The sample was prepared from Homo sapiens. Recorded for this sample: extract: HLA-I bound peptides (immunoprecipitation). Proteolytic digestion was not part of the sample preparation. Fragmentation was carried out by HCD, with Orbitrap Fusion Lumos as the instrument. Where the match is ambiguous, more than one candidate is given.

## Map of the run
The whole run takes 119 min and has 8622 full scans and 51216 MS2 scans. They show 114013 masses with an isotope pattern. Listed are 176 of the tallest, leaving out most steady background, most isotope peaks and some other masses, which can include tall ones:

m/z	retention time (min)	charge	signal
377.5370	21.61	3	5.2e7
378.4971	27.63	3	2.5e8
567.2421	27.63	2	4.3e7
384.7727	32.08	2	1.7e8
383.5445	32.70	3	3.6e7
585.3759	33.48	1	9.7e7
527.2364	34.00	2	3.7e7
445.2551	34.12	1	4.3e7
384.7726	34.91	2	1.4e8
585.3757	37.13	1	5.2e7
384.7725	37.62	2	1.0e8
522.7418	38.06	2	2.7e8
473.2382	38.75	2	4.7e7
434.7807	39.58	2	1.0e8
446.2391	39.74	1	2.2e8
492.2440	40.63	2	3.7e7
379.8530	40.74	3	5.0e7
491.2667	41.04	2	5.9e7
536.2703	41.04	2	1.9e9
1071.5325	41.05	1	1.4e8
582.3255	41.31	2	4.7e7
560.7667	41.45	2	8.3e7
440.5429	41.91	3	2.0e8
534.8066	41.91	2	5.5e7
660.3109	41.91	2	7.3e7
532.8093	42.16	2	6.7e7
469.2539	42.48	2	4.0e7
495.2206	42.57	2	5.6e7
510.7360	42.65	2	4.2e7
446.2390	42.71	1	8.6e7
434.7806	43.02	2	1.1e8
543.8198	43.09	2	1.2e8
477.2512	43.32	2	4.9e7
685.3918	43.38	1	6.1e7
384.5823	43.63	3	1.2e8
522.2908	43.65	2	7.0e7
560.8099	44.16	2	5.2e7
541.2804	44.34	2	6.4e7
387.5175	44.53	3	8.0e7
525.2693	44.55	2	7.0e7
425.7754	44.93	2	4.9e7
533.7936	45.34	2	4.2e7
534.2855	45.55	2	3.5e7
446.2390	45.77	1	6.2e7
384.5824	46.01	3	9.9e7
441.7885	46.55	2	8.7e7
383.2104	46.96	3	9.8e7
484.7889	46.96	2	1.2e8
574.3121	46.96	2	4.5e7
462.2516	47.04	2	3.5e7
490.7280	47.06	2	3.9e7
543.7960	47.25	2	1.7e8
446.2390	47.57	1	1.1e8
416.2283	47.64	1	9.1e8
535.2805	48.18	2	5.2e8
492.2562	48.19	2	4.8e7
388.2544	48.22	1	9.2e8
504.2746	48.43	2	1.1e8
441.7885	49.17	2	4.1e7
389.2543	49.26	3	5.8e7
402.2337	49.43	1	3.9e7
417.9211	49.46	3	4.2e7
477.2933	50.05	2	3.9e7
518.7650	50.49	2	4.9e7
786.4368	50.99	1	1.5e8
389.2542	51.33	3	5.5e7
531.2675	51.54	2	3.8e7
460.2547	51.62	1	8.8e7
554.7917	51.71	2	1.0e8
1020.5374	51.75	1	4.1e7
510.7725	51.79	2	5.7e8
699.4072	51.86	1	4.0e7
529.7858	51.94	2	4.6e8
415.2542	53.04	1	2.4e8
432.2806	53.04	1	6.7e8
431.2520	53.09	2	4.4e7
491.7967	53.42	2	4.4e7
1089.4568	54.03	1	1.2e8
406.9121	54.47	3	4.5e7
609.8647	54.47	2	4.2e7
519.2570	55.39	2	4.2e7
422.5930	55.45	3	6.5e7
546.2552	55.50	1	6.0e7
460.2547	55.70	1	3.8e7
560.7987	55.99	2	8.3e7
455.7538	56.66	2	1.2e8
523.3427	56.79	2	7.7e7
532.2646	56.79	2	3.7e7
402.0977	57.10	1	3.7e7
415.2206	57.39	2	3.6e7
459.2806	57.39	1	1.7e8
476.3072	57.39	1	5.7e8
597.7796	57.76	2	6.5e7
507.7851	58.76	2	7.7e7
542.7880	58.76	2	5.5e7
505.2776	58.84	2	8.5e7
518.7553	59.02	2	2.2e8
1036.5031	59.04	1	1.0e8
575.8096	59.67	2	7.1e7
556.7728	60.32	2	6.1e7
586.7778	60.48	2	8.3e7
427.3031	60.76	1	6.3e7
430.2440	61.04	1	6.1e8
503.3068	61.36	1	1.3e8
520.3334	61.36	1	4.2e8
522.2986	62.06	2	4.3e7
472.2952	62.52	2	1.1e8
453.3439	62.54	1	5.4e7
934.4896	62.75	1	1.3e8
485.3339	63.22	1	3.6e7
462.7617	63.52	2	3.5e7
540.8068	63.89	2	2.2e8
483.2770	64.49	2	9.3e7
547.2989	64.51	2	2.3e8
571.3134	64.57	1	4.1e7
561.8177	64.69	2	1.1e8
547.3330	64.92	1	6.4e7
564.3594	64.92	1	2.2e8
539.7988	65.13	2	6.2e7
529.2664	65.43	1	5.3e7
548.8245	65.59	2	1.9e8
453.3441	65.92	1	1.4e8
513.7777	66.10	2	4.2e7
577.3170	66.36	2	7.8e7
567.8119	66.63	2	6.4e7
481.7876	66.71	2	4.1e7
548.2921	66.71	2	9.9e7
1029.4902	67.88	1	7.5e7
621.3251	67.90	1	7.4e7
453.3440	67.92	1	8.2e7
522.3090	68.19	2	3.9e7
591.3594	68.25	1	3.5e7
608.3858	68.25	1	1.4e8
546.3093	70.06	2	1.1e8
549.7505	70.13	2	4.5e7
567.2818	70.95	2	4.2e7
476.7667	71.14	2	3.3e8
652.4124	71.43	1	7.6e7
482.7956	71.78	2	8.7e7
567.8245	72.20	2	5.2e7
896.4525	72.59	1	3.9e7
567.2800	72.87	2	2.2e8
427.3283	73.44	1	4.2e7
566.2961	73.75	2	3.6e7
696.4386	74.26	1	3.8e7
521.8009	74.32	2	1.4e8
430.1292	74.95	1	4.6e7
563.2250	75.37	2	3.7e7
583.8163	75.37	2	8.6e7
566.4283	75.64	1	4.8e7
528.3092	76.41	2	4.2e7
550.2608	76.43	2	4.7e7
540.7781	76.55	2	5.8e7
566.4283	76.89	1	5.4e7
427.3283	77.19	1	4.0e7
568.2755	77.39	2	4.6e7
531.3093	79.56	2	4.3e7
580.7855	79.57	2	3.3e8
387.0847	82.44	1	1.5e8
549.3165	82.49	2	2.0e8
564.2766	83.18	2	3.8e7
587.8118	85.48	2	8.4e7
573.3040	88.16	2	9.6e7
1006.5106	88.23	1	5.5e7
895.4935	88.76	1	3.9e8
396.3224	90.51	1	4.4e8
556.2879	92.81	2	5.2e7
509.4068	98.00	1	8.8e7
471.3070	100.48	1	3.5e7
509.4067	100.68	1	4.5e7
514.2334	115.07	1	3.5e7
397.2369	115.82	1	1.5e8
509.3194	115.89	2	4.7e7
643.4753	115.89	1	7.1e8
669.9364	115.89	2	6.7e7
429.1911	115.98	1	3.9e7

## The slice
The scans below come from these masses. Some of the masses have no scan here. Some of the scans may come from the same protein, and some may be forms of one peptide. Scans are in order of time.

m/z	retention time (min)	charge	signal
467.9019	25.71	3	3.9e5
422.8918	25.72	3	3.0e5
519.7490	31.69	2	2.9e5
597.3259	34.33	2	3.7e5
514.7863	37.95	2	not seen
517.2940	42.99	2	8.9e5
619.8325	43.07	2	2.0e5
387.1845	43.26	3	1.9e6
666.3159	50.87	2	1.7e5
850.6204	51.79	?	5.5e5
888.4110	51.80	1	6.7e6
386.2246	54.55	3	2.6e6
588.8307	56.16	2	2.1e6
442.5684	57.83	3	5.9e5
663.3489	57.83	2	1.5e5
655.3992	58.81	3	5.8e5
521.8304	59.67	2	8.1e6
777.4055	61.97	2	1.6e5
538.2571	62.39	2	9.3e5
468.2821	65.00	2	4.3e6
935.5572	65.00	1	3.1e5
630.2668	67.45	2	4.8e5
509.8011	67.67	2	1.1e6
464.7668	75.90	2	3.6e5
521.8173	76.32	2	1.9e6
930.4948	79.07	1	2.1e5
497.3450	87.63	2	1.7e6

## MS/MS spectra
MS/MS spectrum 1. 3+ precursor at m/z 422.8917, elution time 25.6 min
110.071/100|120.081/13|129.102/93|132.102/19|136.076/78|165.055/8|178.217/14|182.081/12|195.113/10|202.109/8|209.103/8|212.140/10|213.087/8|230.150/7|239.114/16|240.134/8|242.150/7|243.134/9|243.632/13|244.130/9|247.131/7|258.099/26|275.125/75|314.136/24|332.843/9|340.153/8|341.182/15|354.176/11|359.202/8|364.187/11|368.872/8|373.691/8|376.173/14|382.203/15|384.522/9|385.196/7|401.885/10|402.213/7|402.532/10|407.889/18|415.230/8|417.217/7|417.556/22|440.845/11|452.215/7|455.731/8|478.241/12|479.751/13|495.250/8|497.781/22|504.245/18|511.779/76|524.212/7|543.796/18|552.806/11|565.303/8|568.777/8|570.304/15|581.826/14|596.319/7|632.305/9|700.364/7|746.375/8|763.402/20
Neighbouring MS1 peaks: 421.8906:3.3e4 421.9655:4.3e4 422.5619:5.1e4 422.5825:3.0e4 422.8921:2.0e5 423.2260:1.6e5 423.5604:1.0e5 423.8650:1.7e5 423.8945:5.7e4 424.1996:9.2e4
What it could be:
#1 HHTKPDKYQL | 99%
Protein: Transducin-like enhancer protein 3 (TLE3, Q04726)
Identified fragments: imm(H) at 110.071 | y1+ at 132.102 | imm(Y) at 136.076 | y2-H2O+ at 242.150 | y2-NH3+ at 243.134 | b4-H2O++ at 243.632 | a2+ at 247.131 | b2+ at 275.125 | internal KPD at 341.182 | y6-NH3++ at 373.691 | b3+ at 376.173 | y6++ at 382.203 | p-NH3+++ at 417.217 | b8-H2O++ at 495.250 | internal PDKY at 504.245 | y9++ at 565.303 | internal PDKYQ at 632.305 | y6-NH3+ at 746.375 | y6+ at 763.402

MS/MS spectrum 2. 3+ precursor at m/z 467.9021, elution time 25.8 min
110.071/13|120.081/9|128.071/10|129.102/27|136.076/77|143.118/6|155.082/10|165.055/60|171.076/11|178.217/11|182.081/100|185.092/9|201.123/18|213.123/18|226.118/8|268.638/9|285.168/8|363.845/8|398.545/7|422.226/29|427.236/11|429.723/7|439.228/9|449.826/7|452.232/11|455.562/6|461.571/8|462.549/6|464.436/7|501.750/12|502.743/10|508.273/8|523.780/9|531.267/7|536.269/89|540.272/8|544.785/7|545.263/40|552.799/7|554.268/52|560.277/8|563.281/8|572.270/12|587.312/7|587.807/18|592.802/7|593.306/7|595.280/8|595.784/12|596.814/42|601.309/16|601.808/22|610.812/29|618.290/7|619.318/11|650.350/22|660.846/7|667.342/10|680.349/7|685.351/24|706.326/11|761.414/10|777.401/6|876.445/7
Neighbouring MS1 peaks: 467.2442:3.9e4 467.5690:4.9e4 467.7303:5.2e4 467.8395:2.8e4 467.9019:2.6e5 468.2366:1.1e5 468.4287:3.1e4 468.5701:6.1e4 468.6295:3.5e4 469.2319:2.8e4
What it could be:
#1 RQHNPKDGSSLY | 99%
Protein: Small leucine-rich protein 1 (SMLR1, H3BR10)
Identified fragments: imm(H) at 110.071 | imm(Y) at 136.076 | y1+ at 182.081 | internal SL at 201.123 | b4++ at 268.638 | b2+ at 285.168 | b3+ at 422.226 | b7-H2O++ at 429.723 | b9-H2O++ at 501.750 | a4+ at 508.273 | b4+ at 536.269 | b10-H2O++ at 545.263 | b10++ at 554.268 | internal PKDGSS at 572.270 | b11-H2O++ at 601.808 | b11++ at 610.812 | b6+ at 761.414 | b7+ at 876.445

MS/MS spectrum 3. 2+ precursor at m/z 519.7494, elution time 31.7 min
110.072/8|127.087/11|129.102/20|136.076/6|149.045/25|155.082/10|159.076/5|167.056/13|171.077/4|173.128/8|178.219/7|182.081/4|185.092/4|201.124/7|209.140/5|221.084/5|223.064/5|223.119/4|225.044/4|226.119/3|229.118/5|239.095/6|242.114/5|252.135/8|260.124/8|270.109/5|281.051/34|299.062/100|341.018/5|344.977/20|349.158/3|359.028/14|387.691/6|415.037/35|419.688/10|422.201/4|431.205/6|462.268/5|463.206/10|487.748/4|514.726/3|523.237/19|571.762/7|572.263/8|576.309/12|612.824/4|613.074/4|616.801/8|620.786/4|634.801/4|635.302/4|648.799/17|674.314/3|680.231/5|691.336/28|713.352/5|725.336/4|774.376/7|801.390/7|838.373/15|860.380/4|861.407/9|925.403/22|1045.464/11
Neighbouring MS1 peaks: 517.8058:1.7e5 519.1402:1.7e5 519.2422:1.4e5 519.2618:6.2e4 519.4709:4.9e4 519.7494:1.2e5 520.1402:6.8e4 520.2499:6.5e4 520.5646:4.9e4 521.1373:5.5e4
What it could be:
#1 LSM(ox)DNSRSL | 99%
Protein: Keratin, type II cytoskeletal 8 (KRT8, P05787) (or a close relative)
Identified fragments: a2+ at 173.128 | b2+ at 201.124 | y7-CH4SO++ at 387.691 | y7++ at 419.688 | y8-CH4SO++ at 431.205 | y4+ at 462.268 | y8++ at 463.206 | p-CH4SO++ at 487.748 | y5+ at 576.309 | y6-NH3+ at 674.314 | y6+ at 691.336 | y7-CH4SO+ at 774.376 | y7+ at 838.373 | y8-CH4SO+ at 861.407 | y8+ at 925.403

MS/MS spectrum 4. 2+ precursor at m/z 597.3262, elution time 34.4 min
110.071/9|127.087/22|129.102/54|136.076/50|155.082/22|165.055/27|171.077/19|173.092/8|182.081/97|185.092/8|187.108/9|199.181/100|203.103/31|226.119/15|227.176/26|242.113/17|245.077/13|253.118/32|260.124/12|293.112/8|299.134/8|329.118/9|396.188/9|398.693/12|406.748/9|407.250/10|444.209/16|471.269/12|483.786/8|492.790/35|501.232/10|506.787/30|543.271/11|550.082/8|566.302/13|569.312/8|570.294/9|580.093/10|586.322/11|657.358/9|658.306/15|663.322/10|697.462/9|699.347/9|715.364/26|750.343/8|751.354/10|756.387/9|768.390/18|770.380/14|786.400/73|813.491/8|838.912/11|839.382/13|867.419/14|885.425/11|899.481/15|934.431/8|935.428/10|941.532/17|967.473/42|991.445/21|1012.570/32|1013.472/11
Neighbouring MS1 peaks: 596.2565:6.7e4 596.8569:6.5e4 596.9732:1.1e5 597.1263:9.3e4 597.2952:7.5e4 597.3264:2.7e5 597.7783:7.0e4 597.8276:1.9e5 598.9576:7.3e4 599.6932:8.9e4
What it could be:
#1 LIKKDVDEAY | 90%
Protein: Keratin, type II cytoskeletal 8 (KRT8, P05787) (or a close relative)
Identified fragments: imm(Y) at 136.076 | y1+ at 182.081 | a2+ at 199.181 | b2+ at 227.176 | y2+ at 253.118 | b7++ at 406.748 | b7++ isotope at 407.250 | b8++ at 471.269 | b9++ at 506.787 | b6+ at 697.462 | y7+ at 839.382 | b8+ at 941.532 | y8+ at 967.473 | b9+ at 1012.570

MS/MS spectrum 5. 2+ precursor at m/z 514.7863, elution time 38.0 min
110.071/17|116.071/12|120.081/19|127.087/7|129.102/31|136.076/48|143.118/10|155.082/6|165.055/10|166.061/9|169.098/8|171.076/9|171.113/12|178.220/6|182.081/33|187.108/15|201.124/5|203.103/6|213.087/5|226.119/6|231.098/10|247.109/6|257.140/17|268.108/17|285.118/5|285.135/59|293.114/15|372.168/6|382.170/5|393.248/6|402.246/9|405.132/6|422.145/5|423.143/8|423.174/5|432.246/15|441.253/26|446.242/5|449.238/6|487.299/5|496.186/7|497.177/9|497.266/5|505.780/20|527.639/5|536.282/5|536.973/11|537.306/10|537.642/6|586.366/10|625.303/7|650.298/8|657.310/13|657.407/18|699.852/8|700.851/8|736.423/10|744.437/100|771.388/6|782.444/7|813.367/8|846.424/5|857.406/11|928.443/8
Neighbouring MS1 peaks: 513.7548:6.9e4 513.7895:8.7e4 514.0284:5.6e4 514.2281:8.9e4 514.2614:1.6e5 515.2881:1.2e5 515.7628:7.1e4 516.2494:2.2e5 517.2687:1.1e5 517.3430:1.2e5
What it could be:
#1 FHSAVAQRL | 99%
Protein: Exocyst complex component 3-like protein 4 (EXOC3L4, Q17RC7)
Identified fragments: imm(H) at 110.071 | imm(F) at 120.081 | a2+ at 257.140 | b2+ at 285.135 | b3+ at 372.168 | y8-H2O++ at 432.246 | y8++ at 441.253 | b8++ at 449.238 | y4+ at 487.299 | p-H2O++ at 505.780 | y5+ at 586.366 | y6+ at 657.407 | y7+ at 744.437

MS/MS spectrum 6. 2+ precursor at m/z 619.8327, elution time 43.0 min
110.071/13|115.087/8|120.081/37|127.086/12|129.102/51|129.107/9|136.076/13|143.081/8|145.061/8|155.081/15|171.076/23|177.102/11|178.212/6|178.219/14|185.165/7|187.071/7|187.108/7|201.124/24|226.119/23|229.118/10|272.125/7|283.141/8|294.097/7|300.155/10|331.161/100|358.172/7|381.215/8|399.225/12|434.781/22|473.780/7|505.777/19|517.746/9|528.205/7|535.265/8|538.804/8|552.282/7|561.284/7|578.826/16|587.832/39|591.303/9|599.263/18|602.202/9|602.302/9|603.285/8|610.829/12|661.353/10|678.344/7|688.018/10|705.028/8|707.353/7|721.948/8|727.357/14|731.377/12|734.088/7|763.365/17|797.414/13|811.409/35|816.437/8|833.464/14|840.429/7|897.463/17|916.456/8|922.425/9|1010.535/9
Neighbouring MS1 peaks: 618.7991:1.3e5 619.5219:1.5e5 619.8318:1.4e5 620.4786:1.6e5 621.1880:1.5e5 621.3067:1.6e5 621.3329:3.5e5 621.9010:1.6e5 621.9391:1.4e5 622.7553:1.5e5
What it could be:
#1 EVIGLKGM(ox)GRY | 99%
Protein: BAI1-associated protein 3 (BAIAP3, O94812)
Identified fragments: imm(Y) at 136.076 | a2+ at 201.124 | b2+ at 229.118 | b4-H2O+ at 381.215 | b4+ at 399.225 | y9-CH4SO++ at 473.780 | y9++ at 505.777 | y5-CH4SO+ at 535.265 | p-CH4SO++ at 587.832 | y5+ at 599.263 | p-H2O++ at 610.829 | y6+ at 727.357 | y8-CH4SO+ at 833.464 | y8+ at 897.463

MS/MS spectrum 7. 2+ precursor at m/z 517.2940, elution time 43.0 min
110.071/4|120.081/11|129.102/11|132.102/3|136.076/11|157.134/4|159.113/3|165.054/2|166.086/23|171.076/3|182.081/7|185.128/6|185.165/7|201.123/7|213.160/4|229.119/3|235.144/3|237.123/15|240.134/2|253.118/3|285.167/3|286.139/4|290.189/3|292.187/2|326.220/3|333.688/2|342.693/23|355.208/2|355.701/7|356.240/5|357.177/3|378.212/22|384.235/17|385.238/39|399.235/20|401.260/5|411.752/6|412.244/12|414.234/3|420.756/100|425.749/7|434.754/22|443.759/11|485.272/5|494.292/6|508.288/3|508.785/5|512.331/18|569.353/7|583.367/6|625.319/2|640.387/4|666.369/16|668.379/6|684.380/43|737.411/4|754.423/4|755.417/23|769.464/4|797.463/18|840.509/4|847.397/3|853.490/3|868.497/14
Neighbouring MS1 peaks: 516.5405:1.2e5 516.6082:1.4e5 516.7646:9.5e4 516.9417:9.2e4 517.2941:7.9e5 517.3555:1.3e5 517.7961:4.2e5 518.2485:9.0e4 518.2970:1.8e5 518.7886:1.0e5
What it could be:
#1 RQVKGDLAF | 99%
Protein: NF-kappa-B inhibitor alpha (NFKBIA, P25963)
Identified fragments: imm(F) at 120.081 | internal LA-CO at 157.134 | y1+ at 166.086 | internal LA at 185.128 | internal DL-CO at 201.123 | internal DL at 229.119 | y2+ at 237.123 | b2+ at 285.167 | internal GDL at 286.139 | b6-H2O++ at 333.688 | b6++ at 342.693 | a3+ at 356.240 | internal GDLA at 357.177 | b3+ at 384.235 | b7++ at 399.235 | internal KGDL at 414.234 | b8-H2O++ at 425.749 | b8++ at 434.754 | p-H2O++ at 508.288 | p-NH3++ at 508.785 | b4+ at 512.331 | b5+ at 569.353 | b6-H2O+ at 666.369 | b6+ at 684.380 | a7+ at 769.464 | b7+ at 797.463 | a8+ at 840.509 | b8+ at 868.497

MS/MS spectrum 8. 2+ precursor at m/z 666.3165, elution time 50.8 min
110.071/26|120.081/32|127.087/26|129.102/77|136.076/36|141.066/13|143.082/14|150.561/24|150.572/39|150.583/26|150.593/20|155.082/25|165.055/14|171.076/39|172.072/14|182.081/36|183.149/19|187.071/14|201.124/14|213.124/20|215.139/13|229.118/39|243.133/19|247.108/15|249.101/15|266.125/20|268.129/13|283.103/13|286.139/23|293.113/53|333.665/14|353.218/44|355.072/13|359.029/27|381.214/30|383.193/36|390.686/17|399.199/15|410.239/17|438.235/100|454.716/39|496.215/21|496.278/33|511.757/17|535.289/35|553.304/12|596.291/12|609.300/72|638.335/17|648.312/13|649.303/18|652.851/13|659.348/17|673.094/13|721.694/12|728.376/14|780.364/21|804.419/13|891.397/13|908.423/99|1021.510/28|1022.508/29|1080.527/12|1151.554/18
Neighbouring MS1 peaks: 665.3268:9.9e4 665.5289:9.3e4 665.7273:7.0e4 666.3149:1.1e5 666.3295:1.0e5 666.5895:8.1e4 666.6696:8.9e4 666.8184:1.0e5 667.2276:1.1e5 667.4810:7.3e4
What it could be:
#1 HQTELGNQLEY | 99%
Protein: Serine/threonine-protein kinase TAO2 (TAOK2, Q9UL54)
Identified fragments: imm(H) at 110.071 | imm(Y) at 136.076 | y1+ at 182.081 | b2-NH3+ at 249.101 | b2+ at 266.125 | y2-H2O+ at 293.113 | b6++ at 333.665 | b7++ at 390.686 | b8++ at 454.716 | b4+ at 496.215 | b5+ at 609.300 | b6-H2O+ at 648.312 | b7+ at 780.364 | b8-NH3+ at 891.397 | b8+ at 908.423 | b9+ at 1021.510 | b9+ isotope at 1022.508

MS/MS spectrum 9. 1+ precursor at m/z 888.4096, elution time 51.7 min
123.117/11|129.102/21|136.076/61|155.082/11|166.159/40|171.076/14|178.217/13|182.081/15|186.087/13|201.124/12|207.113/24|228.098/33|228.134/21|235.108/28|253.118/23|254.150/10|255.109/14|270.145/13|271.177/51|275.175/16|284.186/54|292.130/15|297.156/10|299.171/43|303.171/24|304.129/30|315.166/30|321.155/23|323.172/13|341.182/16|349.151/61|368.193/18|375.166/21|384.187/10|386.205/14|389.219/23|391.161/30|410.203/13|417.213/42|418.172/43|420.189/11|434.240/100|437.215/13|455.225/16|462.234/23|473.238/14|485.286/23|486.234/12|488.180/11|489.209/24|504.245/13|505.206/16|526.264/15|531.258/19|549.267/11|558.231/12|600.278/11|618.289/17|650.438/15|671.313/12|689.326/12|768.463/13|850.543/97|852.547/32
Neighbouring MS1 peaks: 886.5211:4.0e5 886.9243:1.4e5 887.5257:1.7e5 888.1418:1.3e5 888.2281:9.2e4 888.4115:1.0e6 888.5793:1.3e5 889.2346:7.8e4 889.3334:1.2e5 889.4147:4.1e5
What it could be:
#1 YAGGLSSAY | 99%
Protein: Keratin, type II cytoskeletal 8 (KRT8, P05787) (or a close relative)
Identified fragments: imm(Y) at 136.076 | y1+ at 182.081 | internal AGG at 186.087 | a2+ at 207.113 | internal GGL at 228.134 | b2+ at 235.108 | y2+ at 253.118 | b3+ at 292.130 | internal AGGL at 299.171 | internal GGLS at 315.166 | a4+ at 321.155 | b4+ at 349.151 | a5+ at 434.240 | b5+ at 462.234 | b6-H2O+ at 531.258 | b6+ at 549.267 | b7-H2O+ at 618.289 | b8-H2O+ at 689.326

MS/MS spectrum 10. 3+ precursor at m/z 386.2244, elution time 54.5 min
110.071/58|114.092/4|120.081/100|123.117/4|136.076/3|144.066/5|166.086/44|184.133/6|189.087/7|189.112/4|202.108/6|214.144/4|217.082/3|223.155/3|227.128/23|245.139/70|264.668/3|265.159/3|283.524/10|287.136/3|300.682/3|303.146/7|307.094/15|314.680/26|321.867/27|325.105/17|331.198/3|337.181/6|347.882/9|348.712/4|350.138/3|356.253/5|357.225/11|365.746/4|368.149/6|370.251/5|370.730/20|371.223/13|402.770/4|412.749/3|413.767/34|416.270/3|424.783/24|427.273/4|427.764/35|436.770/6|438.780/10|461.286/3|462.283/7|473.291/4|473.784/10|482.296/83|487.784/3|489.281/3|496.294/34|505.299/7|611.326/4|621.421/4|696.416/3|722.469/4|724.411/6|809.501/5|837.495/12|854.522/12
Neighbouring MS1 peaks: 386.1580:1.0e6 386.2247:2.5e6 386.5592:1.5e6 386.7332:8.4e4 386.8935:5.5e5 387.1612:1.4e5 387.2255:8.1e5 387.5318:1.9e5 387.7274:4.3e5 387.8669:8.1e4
What it could be: not identified

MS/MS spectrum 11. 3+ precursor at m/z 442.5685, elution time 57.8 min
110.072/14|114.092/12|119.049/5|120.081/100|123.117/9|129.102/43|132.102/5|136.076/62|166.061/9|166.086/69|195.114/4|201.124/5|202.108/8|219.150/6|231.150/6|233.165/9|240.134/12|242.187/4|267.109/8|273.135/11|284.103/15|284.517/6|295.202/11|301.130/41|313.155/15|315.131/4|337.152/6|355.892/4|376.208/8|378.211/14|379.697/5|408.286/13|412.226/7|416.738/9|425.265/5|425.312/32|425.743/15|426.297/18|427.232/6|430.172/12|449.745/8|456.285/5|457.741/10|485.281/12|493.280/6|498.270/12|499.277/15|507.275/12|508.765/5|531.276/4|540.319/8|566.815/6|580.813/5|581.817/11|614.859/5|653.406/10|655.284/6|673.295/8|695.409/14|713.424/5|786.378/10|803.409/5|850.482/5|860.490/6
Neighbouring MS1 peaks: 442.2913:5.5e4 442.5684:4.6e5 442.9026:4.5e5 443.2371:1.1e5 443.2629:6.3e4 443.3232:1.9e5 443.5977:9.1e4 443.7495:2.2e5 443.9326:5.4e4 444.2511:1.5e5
What it could be:
#1 YHEKDIKVFF | 99%
Protein: Procollagen-lysine,2-oxoglutarate 5-dioxygenase 2 (PLOD2, O00469)
Identified fragments: imm(H) at 110.072 | imm(F) at 120.081 | imm(Y) at 136.076 | y1+ at 166.086 | internal IK at 242.187 | internal HE at 267.109 | a2+ at 273.135 | b2+ at 301.130 | y2+ at 313.155 | b5++ at 337.152 | y6-NH3++ at 376.208 | y3+ at 412.226 | b3+ at 430.172 | internal DIKV at 456.285 | b7++ at 457.741 | b8-H2O++ at 498.270 | b8++ at 507.275 | y4+ at 540.319 | b9++ at 580.813 | y9++ at 581.817 | y5+ at 653.406 | b5-H2O+ at 655.284 | b5+ at 673.295 | b6+ at 786.378

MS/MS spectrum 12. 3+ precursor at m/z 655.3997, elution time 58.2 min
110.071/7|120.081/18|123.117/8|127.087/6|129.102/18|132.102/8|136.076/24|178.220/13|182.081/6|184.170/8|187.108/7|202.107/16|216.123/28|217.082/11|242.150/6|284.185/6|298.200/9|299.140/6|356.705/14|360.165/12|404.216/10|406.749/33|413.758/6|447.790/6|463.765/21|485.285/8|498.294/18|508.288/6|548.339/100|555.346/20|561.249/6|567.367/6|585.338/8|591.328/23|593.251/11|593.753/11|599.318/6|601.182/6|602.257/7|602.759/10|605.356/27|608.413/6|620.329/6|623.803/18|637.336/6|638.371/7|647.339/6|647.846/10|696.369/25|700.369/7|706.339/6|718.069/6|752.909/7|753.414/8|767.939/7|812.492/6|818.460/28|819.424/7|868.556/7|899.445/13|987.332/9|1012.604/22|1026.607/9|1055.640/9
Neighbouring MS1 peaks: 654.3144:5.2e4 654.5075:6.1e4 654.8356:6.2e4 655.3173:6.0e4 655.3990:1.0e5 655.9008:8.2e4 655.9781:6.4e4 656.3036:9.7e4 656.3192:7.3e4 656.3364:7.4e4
What it could be: no confident match

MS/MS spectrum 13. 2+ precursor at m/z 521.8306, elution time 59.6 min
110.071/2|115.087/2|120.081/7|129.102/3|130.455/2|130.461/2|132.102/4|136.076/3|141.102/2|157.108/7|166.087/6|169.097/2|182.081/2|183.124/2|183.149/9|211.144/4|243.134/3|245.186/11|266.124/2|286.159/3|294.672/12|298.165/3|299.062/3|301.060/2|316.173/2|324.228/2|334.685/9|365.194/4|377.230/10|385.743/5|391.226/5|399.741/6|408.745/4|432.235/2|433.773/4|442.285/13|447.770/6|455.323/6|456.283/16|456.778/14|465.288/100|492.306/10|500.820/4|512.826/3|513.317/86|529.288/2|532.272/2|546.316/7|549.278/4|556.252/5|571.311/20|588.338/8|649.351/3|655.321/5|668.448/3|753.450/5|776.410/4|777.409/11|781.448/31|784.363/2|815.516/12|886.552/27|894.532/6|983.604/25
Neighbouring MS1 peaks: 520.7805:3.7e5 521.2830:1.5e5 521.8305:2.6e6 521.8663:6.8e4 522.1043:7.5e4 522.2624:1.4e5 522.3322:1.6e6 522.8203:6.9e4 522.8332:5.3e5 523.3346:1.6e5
What it could be:
#1 RAFGRPILL | 99%
Protein: ATP-binding cassette sub-family C member 9 (ABCC9, O60706)
Identified fragments: imm(F) at 120.081 | y1+ at 132.102 | internal PI-CO at 183.149 | internal PI at 211.144 | y2+ at 245.186 | b5-NH3++ at 286.159 | b5++ at 294.672 | internal PIL at 324.228 | b6-NH3++ at 334.685 | b7-NH3++ at 391.226 | b7++ at 399.741 | b4+ at 432.235 | b8-NH3++ at 447.770 | y4+ at 455.323 | b8++ at 456.283 | p-H2O++ at 512.826 | p-NH3++ at 513.317 | b5-NH3+ at 571.311 | b5+ at 588.338 | y6+ at 668.448 | b7-NH3+ at 781.448 | y7+ at 815.516 | y8+ at 886.552 | b8-NH3+ at 894.532

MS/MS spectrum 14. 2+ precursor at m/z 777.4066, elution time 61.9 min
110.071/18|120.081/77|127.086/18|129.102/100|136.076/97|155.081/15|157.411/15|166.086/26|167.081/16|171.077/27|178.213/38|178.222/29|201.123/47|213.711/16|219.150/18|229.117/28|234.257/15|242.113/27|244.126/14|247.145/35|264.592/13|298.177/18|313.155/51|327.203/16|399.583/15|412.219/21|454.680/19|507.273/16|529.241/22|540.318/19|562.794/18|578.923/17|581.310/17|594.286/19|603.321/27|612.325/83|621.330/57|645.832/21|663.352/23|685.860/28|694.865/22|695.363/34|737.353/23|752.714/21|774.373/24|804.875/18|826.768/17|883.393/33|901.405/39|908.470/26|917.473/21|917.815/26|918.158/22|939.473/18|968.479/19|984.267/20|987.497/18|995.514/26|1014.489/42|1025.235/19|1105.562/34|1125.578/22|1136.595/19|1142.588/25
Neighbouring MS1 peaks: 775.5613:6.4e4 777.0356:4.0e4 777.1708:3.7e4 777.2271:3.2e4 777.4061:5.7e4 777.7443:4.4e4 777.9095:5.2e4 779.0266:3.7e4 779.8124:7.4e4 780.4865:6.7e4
Relative to scan 11, the neutral mass is about 228.11 Da heavier. Recurring here: scan 11's y1+, y2+, y3+ and y4+. Moved by the same mass, divided by the ion's charge: scan 11's b2+ to 529.241 (b4+ here), b5+ to 901.405 (b7+ here), b6+ to 1014.489 (b8+ here), b8++ to 621.330 (b10++ here), b9++ to 694.865 (b11++ here).
What it could be:
#1 EVYHEKDIKVFF | 99%
Protein: Procollagen-lysine,2-oxoglutarate 5-dioxygenase 2 (PLOD2, O00469)
Identified fragments: imm(H) at 110.071 | imm(F) at 120.081 | imm(Y) at 136.076 | y1+ at 166.086 | a2+ at 201.123 | internal VF-CO at 219.150 | b2+ at 229.117 | internal VF at 247.145 | y2+ at 313.155 | y3+ at 412.219 | b4+ at 529.241 | y4+ at 540.318 | b9-H2O++ at 562.794 | b10-H2O++ at 612.325 | b10++ at 621.330 | y10++ at 663.352 | b11-H2O++ at 685.860 | b11++ at 694.865 | b11++ isotope at 695.363 | b7-H2O+ at 883.393 | b7+ at 901.405 | b8+ at 1014.489 | b9+ at 1142.588

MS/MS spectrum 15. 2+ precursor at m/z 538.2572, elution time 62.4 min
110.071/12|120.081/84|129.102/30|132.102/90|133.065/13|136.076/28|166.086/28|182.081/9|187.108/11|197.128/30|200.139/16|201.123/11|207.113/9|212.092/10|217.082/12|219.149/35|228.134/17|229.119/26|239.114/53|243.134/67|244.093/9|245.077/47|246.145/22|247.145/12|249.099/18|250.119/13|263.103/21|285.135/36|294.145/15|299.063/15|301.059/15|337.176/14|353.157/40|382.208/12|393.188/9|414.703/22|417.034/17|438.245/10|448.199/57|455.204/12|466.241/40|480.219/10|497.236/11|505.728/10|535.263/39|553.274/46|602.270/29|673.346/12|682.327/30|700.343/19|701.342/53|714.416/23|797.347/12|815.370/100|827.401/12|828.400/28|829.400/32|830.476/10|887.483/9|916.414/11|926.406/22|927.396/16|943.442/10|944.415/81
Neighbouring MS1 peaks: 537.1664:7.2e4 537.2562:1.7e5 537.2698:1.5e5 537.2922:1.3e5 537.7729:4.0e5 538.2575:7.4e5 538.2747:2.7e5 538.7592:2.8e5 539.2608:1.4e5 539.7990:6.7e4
What it could be:
#1 THNLSFDEI | 99%
Protein: Alcohol dehydrogenase class-3 (ADH5, P11766)
Identified fragments: imm(H) at 110.071 | imm(F) at 120.081 | y1+ at 132.102 | internal NL-CO at 200.139 | internal LS at 201.123 | internal DE-CO at 217.082 | internal NL at 228.134 | b2+ at 239.114 | y2-H2O+ at 243.134 | internal DE at 245.077 | internal FD at 263.103 | b3+ at 353.157 | a4+ at 438.245 | b4+ at 466.241 | b5-H2O+ at 535.263 | b5+ at 553.274 | b6-H2O+ at 682.327 | b6+ at 700.343 | b7+ at 815.370 | a8+ at 916.414 | b8-H2O+ at 926.406 | b8+ at 944.415

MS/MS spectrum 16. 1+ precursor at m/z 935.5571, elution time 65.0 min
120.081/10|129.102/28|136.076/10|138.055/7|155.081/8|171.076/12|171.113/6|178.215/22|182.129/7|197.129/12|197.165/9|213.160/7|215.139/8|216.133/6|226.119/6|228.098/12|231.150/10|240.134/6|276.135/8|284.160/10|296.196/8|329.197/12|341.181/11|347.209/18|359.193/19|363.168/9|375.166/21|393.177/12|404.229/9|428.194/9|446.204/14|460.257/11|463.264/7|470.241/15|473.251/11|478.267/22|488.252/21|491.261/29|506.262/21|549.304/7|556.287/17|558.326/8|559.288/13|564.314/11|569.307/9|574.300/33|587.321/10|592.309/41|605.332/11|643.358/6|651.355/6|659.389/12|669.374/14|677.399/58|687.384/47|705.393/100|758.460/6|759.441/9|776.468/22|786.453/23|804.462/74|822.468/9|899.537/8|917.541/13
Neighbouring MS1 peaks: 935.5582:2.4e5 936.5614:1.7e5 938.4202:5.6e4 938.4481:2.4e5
What it could be:
#1 KAFGSTIVI | 99%
Protein: Cullin-4B (CUL4B, Q13620)
Identified fragments: imm(F) at 120.081 | y2-H2O+ at 213.160 | internal AFG at 276.135 | b3+ at 347.209 | internal GSTI at 359.193 | internal AFGS at 363.168 | internal FGST at 393.177 | b4+ at 404.229 | a5+ at 463.264 | b5-H2O+ at 473.251 | b5+ at 491.261 | a6+ at 564.314 | b6-H2O+ at 574.300 | b6+ at 592.309 | a7+ at 677.399 | b7-H2O+ at 687.384 | b7+ at 705.393 | a8+ at 776.468 | b8-H2O+ at 786.453 | b8+ at 804.462 | p-H2O+ at 917.541

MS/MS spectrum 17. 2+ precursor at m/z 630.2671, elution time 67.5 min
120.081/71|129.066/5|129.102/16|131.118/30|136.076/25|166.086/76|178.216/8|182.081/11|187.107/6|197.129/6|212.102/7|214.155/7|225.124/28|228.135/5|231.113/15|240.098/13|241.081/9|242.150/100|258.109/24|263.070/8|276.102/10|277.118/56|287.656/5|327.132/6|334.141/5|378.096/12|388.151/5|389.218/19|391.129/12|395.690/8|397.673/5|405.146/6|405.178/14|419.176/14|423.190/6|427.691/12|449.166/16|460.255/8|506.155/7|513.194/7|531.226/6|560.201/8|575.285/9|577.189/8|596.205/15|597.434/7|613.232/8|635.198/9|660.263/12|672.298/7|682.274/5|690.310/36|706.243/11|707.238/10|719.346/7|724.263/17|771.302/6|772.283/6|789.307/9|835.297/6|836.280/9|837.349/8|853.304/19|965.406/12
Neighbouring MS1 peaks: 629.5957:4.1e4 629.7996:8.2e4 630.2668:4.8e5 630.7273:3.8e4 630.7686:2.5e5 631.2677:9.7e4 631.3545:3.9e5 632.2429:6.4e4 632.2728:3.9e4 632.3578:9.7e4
What it could be:
#1 IQFADDM(ox)QEF | 99%
Protein: S-adenosylhomocysteine hydrolase-like protein 1 (AHCYL1, O43865)
Identified fragments: imm(F) at 120.081 | y1+ at 166.086 | a2+ at 214.155 | b2-NH3+ at 225.124 | internal QE-H2O at 240.098 | b2+ at 242.150 | internal QE at 258.109 | internal DM(ox) at 263.070 | internal M(ox)Q at 276.102 | y2-H2O+ at 277.118 | internal FAD at 334.141 | internal DDM(ox) at 378.096 | b3+ at 389.218 | internal DM(ox)Q at 391.129 | internal M(ox)QE at 405.146 | y3-H2O+ at 405.178 | y3+ at 423.190 | internal FADD at 449.166 | b4+ at 460.255 | internal DDM(ox)Q at 506.155 | b5+ at 575.285 | b6-H2O+ at 672.298 | b6+ at 690.310 | b7+ at 837.349 | y7-H2O+ at 853.304 | b8+ at 965.406

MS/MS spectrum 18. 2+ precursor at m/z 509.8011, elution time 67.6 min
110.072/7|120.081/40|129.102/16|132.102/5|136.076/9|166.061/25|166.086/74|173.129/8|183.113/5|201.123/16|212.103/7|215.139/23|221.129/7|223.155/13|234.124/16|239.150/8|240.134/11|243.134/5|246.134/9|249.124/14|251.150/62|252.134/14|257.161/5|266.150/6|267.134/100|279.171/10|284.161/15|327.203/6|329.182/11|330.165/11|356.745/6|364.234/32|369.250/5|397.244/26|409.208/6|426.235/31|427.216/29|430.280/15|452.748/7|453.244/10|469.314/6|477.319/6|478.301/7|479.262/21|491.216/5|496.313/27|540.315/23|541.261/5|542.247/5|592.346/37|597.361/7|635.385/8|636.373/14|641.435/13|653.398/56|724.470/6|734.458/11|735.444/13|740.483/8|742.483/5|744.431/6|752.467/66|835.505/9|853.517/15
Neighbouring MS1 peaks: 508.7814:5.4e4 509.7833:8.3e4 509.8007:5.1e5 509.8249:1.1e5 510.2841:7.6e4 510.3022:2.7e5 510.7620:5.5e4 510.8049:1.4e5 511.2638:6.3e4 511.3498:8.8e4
What it could be:
#1 KQPSVLVTF | 99%
Protein: Ankyrin repeat domain-containing protein 17 (ANKRD17, O75179)
Identified fragments: imm(F) at 120.081 | y1+ at 166.086 | internal VT-CO at 173.129 | internal VT-H2O at 183.113 | internal VT at 201.123 | b4++ at 221.129 | b2-H2O+ at 239.150 | b2-NH3+ at 240.134 | y2-H2O+ at 249.124 | b2+ at 257.161 | internal PSV-H2O at 266.150 | y2+ at 267.134 | internal PSV at 284.161 | b6++ at 327.203 | internal PSVL at 397.244 | internal PSVLV at 496.313 | b5+ at 540.315 | internal PSVLVT at 597.361 | b6-H2O+ at 635.385 | b6-NH3+ at 636.373 | b6+ at 653.398 | a7+ at 724.470 | b7-H2O+ at 734.458 | b7-NH3+ at 735.444 | y7-H2O+ at 744.431 | b7+ at 752.467 | b8-H2O+ at 835.505 | b8+ at 853.517

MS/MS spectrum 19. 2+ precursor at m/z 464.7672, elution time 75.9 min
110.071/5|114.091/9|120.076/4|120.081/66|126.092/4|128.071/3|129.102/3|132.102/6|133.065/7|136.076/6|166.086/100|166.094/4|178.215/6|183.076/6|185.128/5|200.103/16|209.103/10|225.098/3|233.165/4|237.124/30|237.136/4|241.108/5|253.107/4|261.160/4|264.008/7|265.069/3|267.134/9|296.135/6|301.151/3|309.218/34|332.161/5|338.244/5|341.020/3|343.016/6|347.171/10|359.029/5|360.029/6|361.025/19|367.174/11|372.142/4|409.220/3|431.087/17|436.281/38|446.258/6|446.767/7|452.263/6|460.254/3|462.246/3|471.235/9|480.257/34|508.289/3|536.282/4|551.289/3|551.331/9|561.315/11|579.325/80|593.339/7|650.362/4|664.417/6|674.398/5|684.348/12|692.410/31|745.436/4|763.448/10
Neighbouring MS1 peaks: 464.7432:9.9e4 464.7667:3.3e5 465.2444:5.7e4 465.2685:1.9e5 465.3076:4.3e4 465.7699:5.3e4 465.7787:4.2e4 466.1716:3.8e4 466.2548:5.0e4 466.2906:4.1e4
What it could be:
#1 AHSALVLAF | 99%
Protein: Harmonin-binding protein USHBP1 (USHBP1, Q8N6Y0)
Identified fragments: imm(H) at 110.071 | imm(F) at 120.081 | y1+ at 166.086 | internal AL at 185.128 | b2+ at 209.103 | internal HS at 225.098 | y2+ at 237.124 | b3+ at 296.135 | b4+ at 367.174 | internal HSAL at 409.220 | a5+ at 452.263 | b5-H2O+ at 462.246 | b5+ at 480.257 | a6+ at 551.331 | b6-H2O+ at 561.315 | b6+ at 579.325 | a7+ at 664.417 | b7-H2O+ at 674.398 | b7+ at 692.410 | b8-H2O+ at 745.436 | b8+ at 763.448

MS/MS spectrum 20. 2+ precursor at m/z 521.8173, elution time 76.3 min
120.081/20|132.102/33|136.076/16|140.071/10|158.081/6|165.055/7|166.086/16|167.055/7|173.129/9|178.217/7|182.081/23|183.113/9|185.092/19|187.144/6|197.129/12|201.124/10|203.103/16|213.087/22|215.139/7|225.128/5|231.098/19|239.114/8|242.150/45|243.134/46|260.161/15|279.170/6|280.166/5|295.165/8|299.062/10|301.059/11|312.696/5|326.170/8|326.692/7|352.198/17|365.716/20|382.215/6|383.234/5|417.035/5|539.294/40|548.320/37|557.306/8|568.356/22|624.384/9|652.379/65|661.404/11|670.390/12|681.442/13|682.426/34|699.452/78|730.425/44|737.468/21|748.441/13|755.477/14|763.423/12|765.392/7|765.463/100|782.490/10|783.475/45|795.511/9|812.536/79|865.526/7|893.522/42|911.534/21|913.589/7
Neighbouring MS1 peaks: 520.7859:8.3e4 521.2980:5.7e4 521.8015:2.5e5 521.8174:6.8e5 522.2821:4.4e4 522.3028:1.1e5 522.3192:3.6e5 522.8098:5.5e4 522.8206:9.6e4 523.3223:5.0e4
What it could be:
#1 ETIGRLLQL | 99%
Protein: DEP domain-containing protein 7 (DEPDC7, Q96QD5)
Identified fragments: y1+ at 132.102 | internal TI-CO at 187.144 | internal TI-H2O at 197.129 | a2+ at 203.103 | b2-H2O+ at 213.087 | internal TI at 215.139 | b2+ at 231.098 | y2-H2O+ at 242.150 | y2-NH3+ at 243.134 | y2+ at 260.161 | b3-H2O+ at 326.170 | b6-H2O++ at 326.692 | b7-H2O++ at 383.234 | b5-H2O+ at 539.294 | b5+ at 557.306 | b6-H2O+ at 652.379 | b6+ at 670.390 | y6-NH3+ at 682.426 | y6+ at 699.452 | a7+ at 755.477 | b7-H2O+ at 765.463 | b7+ at 783.475 | y7-NH3+ at 795.511 | y7+ at 812.536 | b8-H2O+ at 893.522 | b8+ at 911.534 | y8+ at 913.589

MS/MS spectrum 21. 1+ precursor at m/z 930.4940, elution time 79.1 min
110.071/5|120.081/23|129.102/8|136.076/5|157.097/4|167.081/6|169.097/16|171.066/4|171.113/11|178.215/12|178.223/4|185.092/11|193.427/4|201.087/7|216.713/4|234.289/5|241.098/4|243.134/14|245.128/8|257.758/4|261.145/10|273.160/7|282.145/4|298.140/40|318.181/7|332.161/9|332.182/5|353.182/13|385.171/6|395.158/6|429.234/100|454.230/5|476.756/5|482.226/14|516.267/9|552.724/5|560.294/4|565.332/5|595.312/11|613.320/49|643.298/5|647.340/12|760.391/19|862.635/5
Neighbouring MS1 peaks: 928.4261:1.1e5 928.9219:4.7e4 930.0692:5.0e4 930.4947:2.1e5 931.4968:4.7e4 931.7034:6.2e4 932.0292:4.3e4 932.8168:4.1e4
What it could be:
#1 VAFPSPAEL | 99%
Protein: Interferon regulatory factor 7 (IRF7, Q92985)
Identified fragments: imm(F) at 120.081 | internal PS-CO at 157.097 | internal PS-H2O at 167.081 | internal PA at 169.097 | b2+ at 171.113 | internal PS at 185.092 | internal AE at 201.087 | y2-H2O+ at 243.134 | internal FP at 245.128 | y2+ at 261.145 | internal PSP at 282.145 | internal PAE at 298.140 | b3+ at 318.181 | internal FPS at 332.161 | y3+ at 332.182 | internal PSPA at 353.182 | internal SPAE at 385.171 | y4+ at 429.234 | internal PSPAE at 482.226 | y5+ at 516.267 | y6-H2O+ at 595.312 | y6+ at 613.320 | y7+ at 760.391

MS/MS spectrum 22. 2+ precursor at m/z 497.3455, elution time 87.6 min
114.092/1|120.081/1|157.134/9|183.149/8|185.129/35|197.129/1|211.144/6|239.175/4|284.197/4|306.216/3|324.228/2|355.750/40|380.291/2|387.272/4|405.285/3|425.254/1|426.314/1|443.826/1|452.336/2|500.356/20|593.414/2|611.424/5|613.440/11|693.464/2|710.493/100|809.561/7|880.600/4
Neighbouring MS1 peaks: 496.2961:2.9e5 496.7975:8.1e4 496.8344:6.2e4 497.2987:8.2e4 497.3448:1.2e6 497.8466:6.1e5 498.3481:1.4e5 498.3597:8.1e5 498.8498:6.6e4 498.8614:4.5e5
What it could be:
#1 LAVPLRVLL | 99%
Protein: Inactive phospholipid phosphatase 7 (PLPP7, Q8NBV4)
Identified fragments: y1-H2O+ at 114.092 | a2+ at 157.134 | internal PL-CO at 183.149 | b2+ at 185.129 | internal VP at 197.129 | internal PL at 211.144 | b3+ at 284.197 | y6++ at 355.750 | y7++ at 405.285 | y4+ at 500.356 | y5+ at 613.440 | y6-NH3+ at 693.464 | y6+ at 710.493 | y7+ at 809.561 | y8+ at 880.600

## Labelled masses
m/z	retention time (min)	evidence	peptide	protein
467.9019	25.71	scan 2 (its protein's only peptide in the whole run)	RQHNPKDGSSLY	SMLR1 (rests on one peptide)
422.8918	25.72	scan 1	HHTKPDKYQL	TLE3
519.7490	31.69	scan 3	LSM(ox)DNSRSL	KRT8 (or a close relative)
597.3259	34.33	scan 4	LIKKDVDEAY	KRT8 (or a close relative)
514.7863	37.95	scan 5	FHSAVAQRL	EXOC3L4
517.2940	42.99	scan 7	RQVKGDLAF	NFKBIA
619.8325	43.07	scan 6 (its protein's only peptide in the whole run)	EVIGLKGM(ox)GRY	BAIAP3 (rests on one peptide)
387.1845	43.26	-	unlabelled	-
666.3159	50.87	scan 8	HQTELGNQLEY	TAOK2
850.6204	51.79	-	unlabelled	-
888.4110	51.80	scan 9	YAGGLSSAY	KRT8 (or a close relative)
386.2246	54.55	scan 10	unlabelled	-
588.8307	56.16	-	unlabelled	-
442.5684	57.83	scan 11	YHEKDIKVFF	PLOD2
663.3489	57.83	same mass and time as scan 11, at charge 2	YHEKDIKVFF	PLOD2
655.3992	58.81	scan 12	unlabelled	-
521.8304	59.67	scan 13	RAFGRPILL	ABCC9
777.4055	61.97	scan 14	EVYHEKDIKVFF	PLOD2
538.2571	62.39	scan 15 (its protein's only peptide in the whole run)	THNLSFDEI	ADH5 (rests on one peptide)
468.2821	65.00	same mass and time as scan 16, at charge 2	KAFGSTIVI	CUL4B
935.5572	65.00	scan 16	KAFGSTIVI	CUL4B
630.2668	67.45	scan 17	IQFADDM(ox)QEF	AHCYL1
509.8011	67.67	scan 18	KQPSVLVTF	ANKRD17
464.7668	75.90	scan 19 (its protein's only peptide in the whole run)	AHSALVLAF	USHBP1 (rests on one peptide)
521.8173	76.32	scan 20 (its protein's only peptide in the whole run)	ETIGRLLQL	DEPDC7 (rests on one peptide)
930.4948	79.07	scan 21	VAFPSPAEL	IRF7
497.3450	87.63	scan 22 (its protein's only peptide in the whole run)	LAVPLRVLL	PLPP7 (rests on one peptide)

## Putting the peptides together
- Scans 3, 4 and 9: 3 peptides of Keratin, type II cytoskeletal 8 (KRT8, P05787). These scans cover residues 195-204, 246-254 and 419-427 of its 483 residues. 1 of the peptides could also come from a close relative.
- Scans 11 and 14: 2 peptides of Procollagen-lysine,2-oxoglutarate 5-dioxygenase 2 (PLOD2, O00469). These scans cover residues 336-347 of its 737 residues.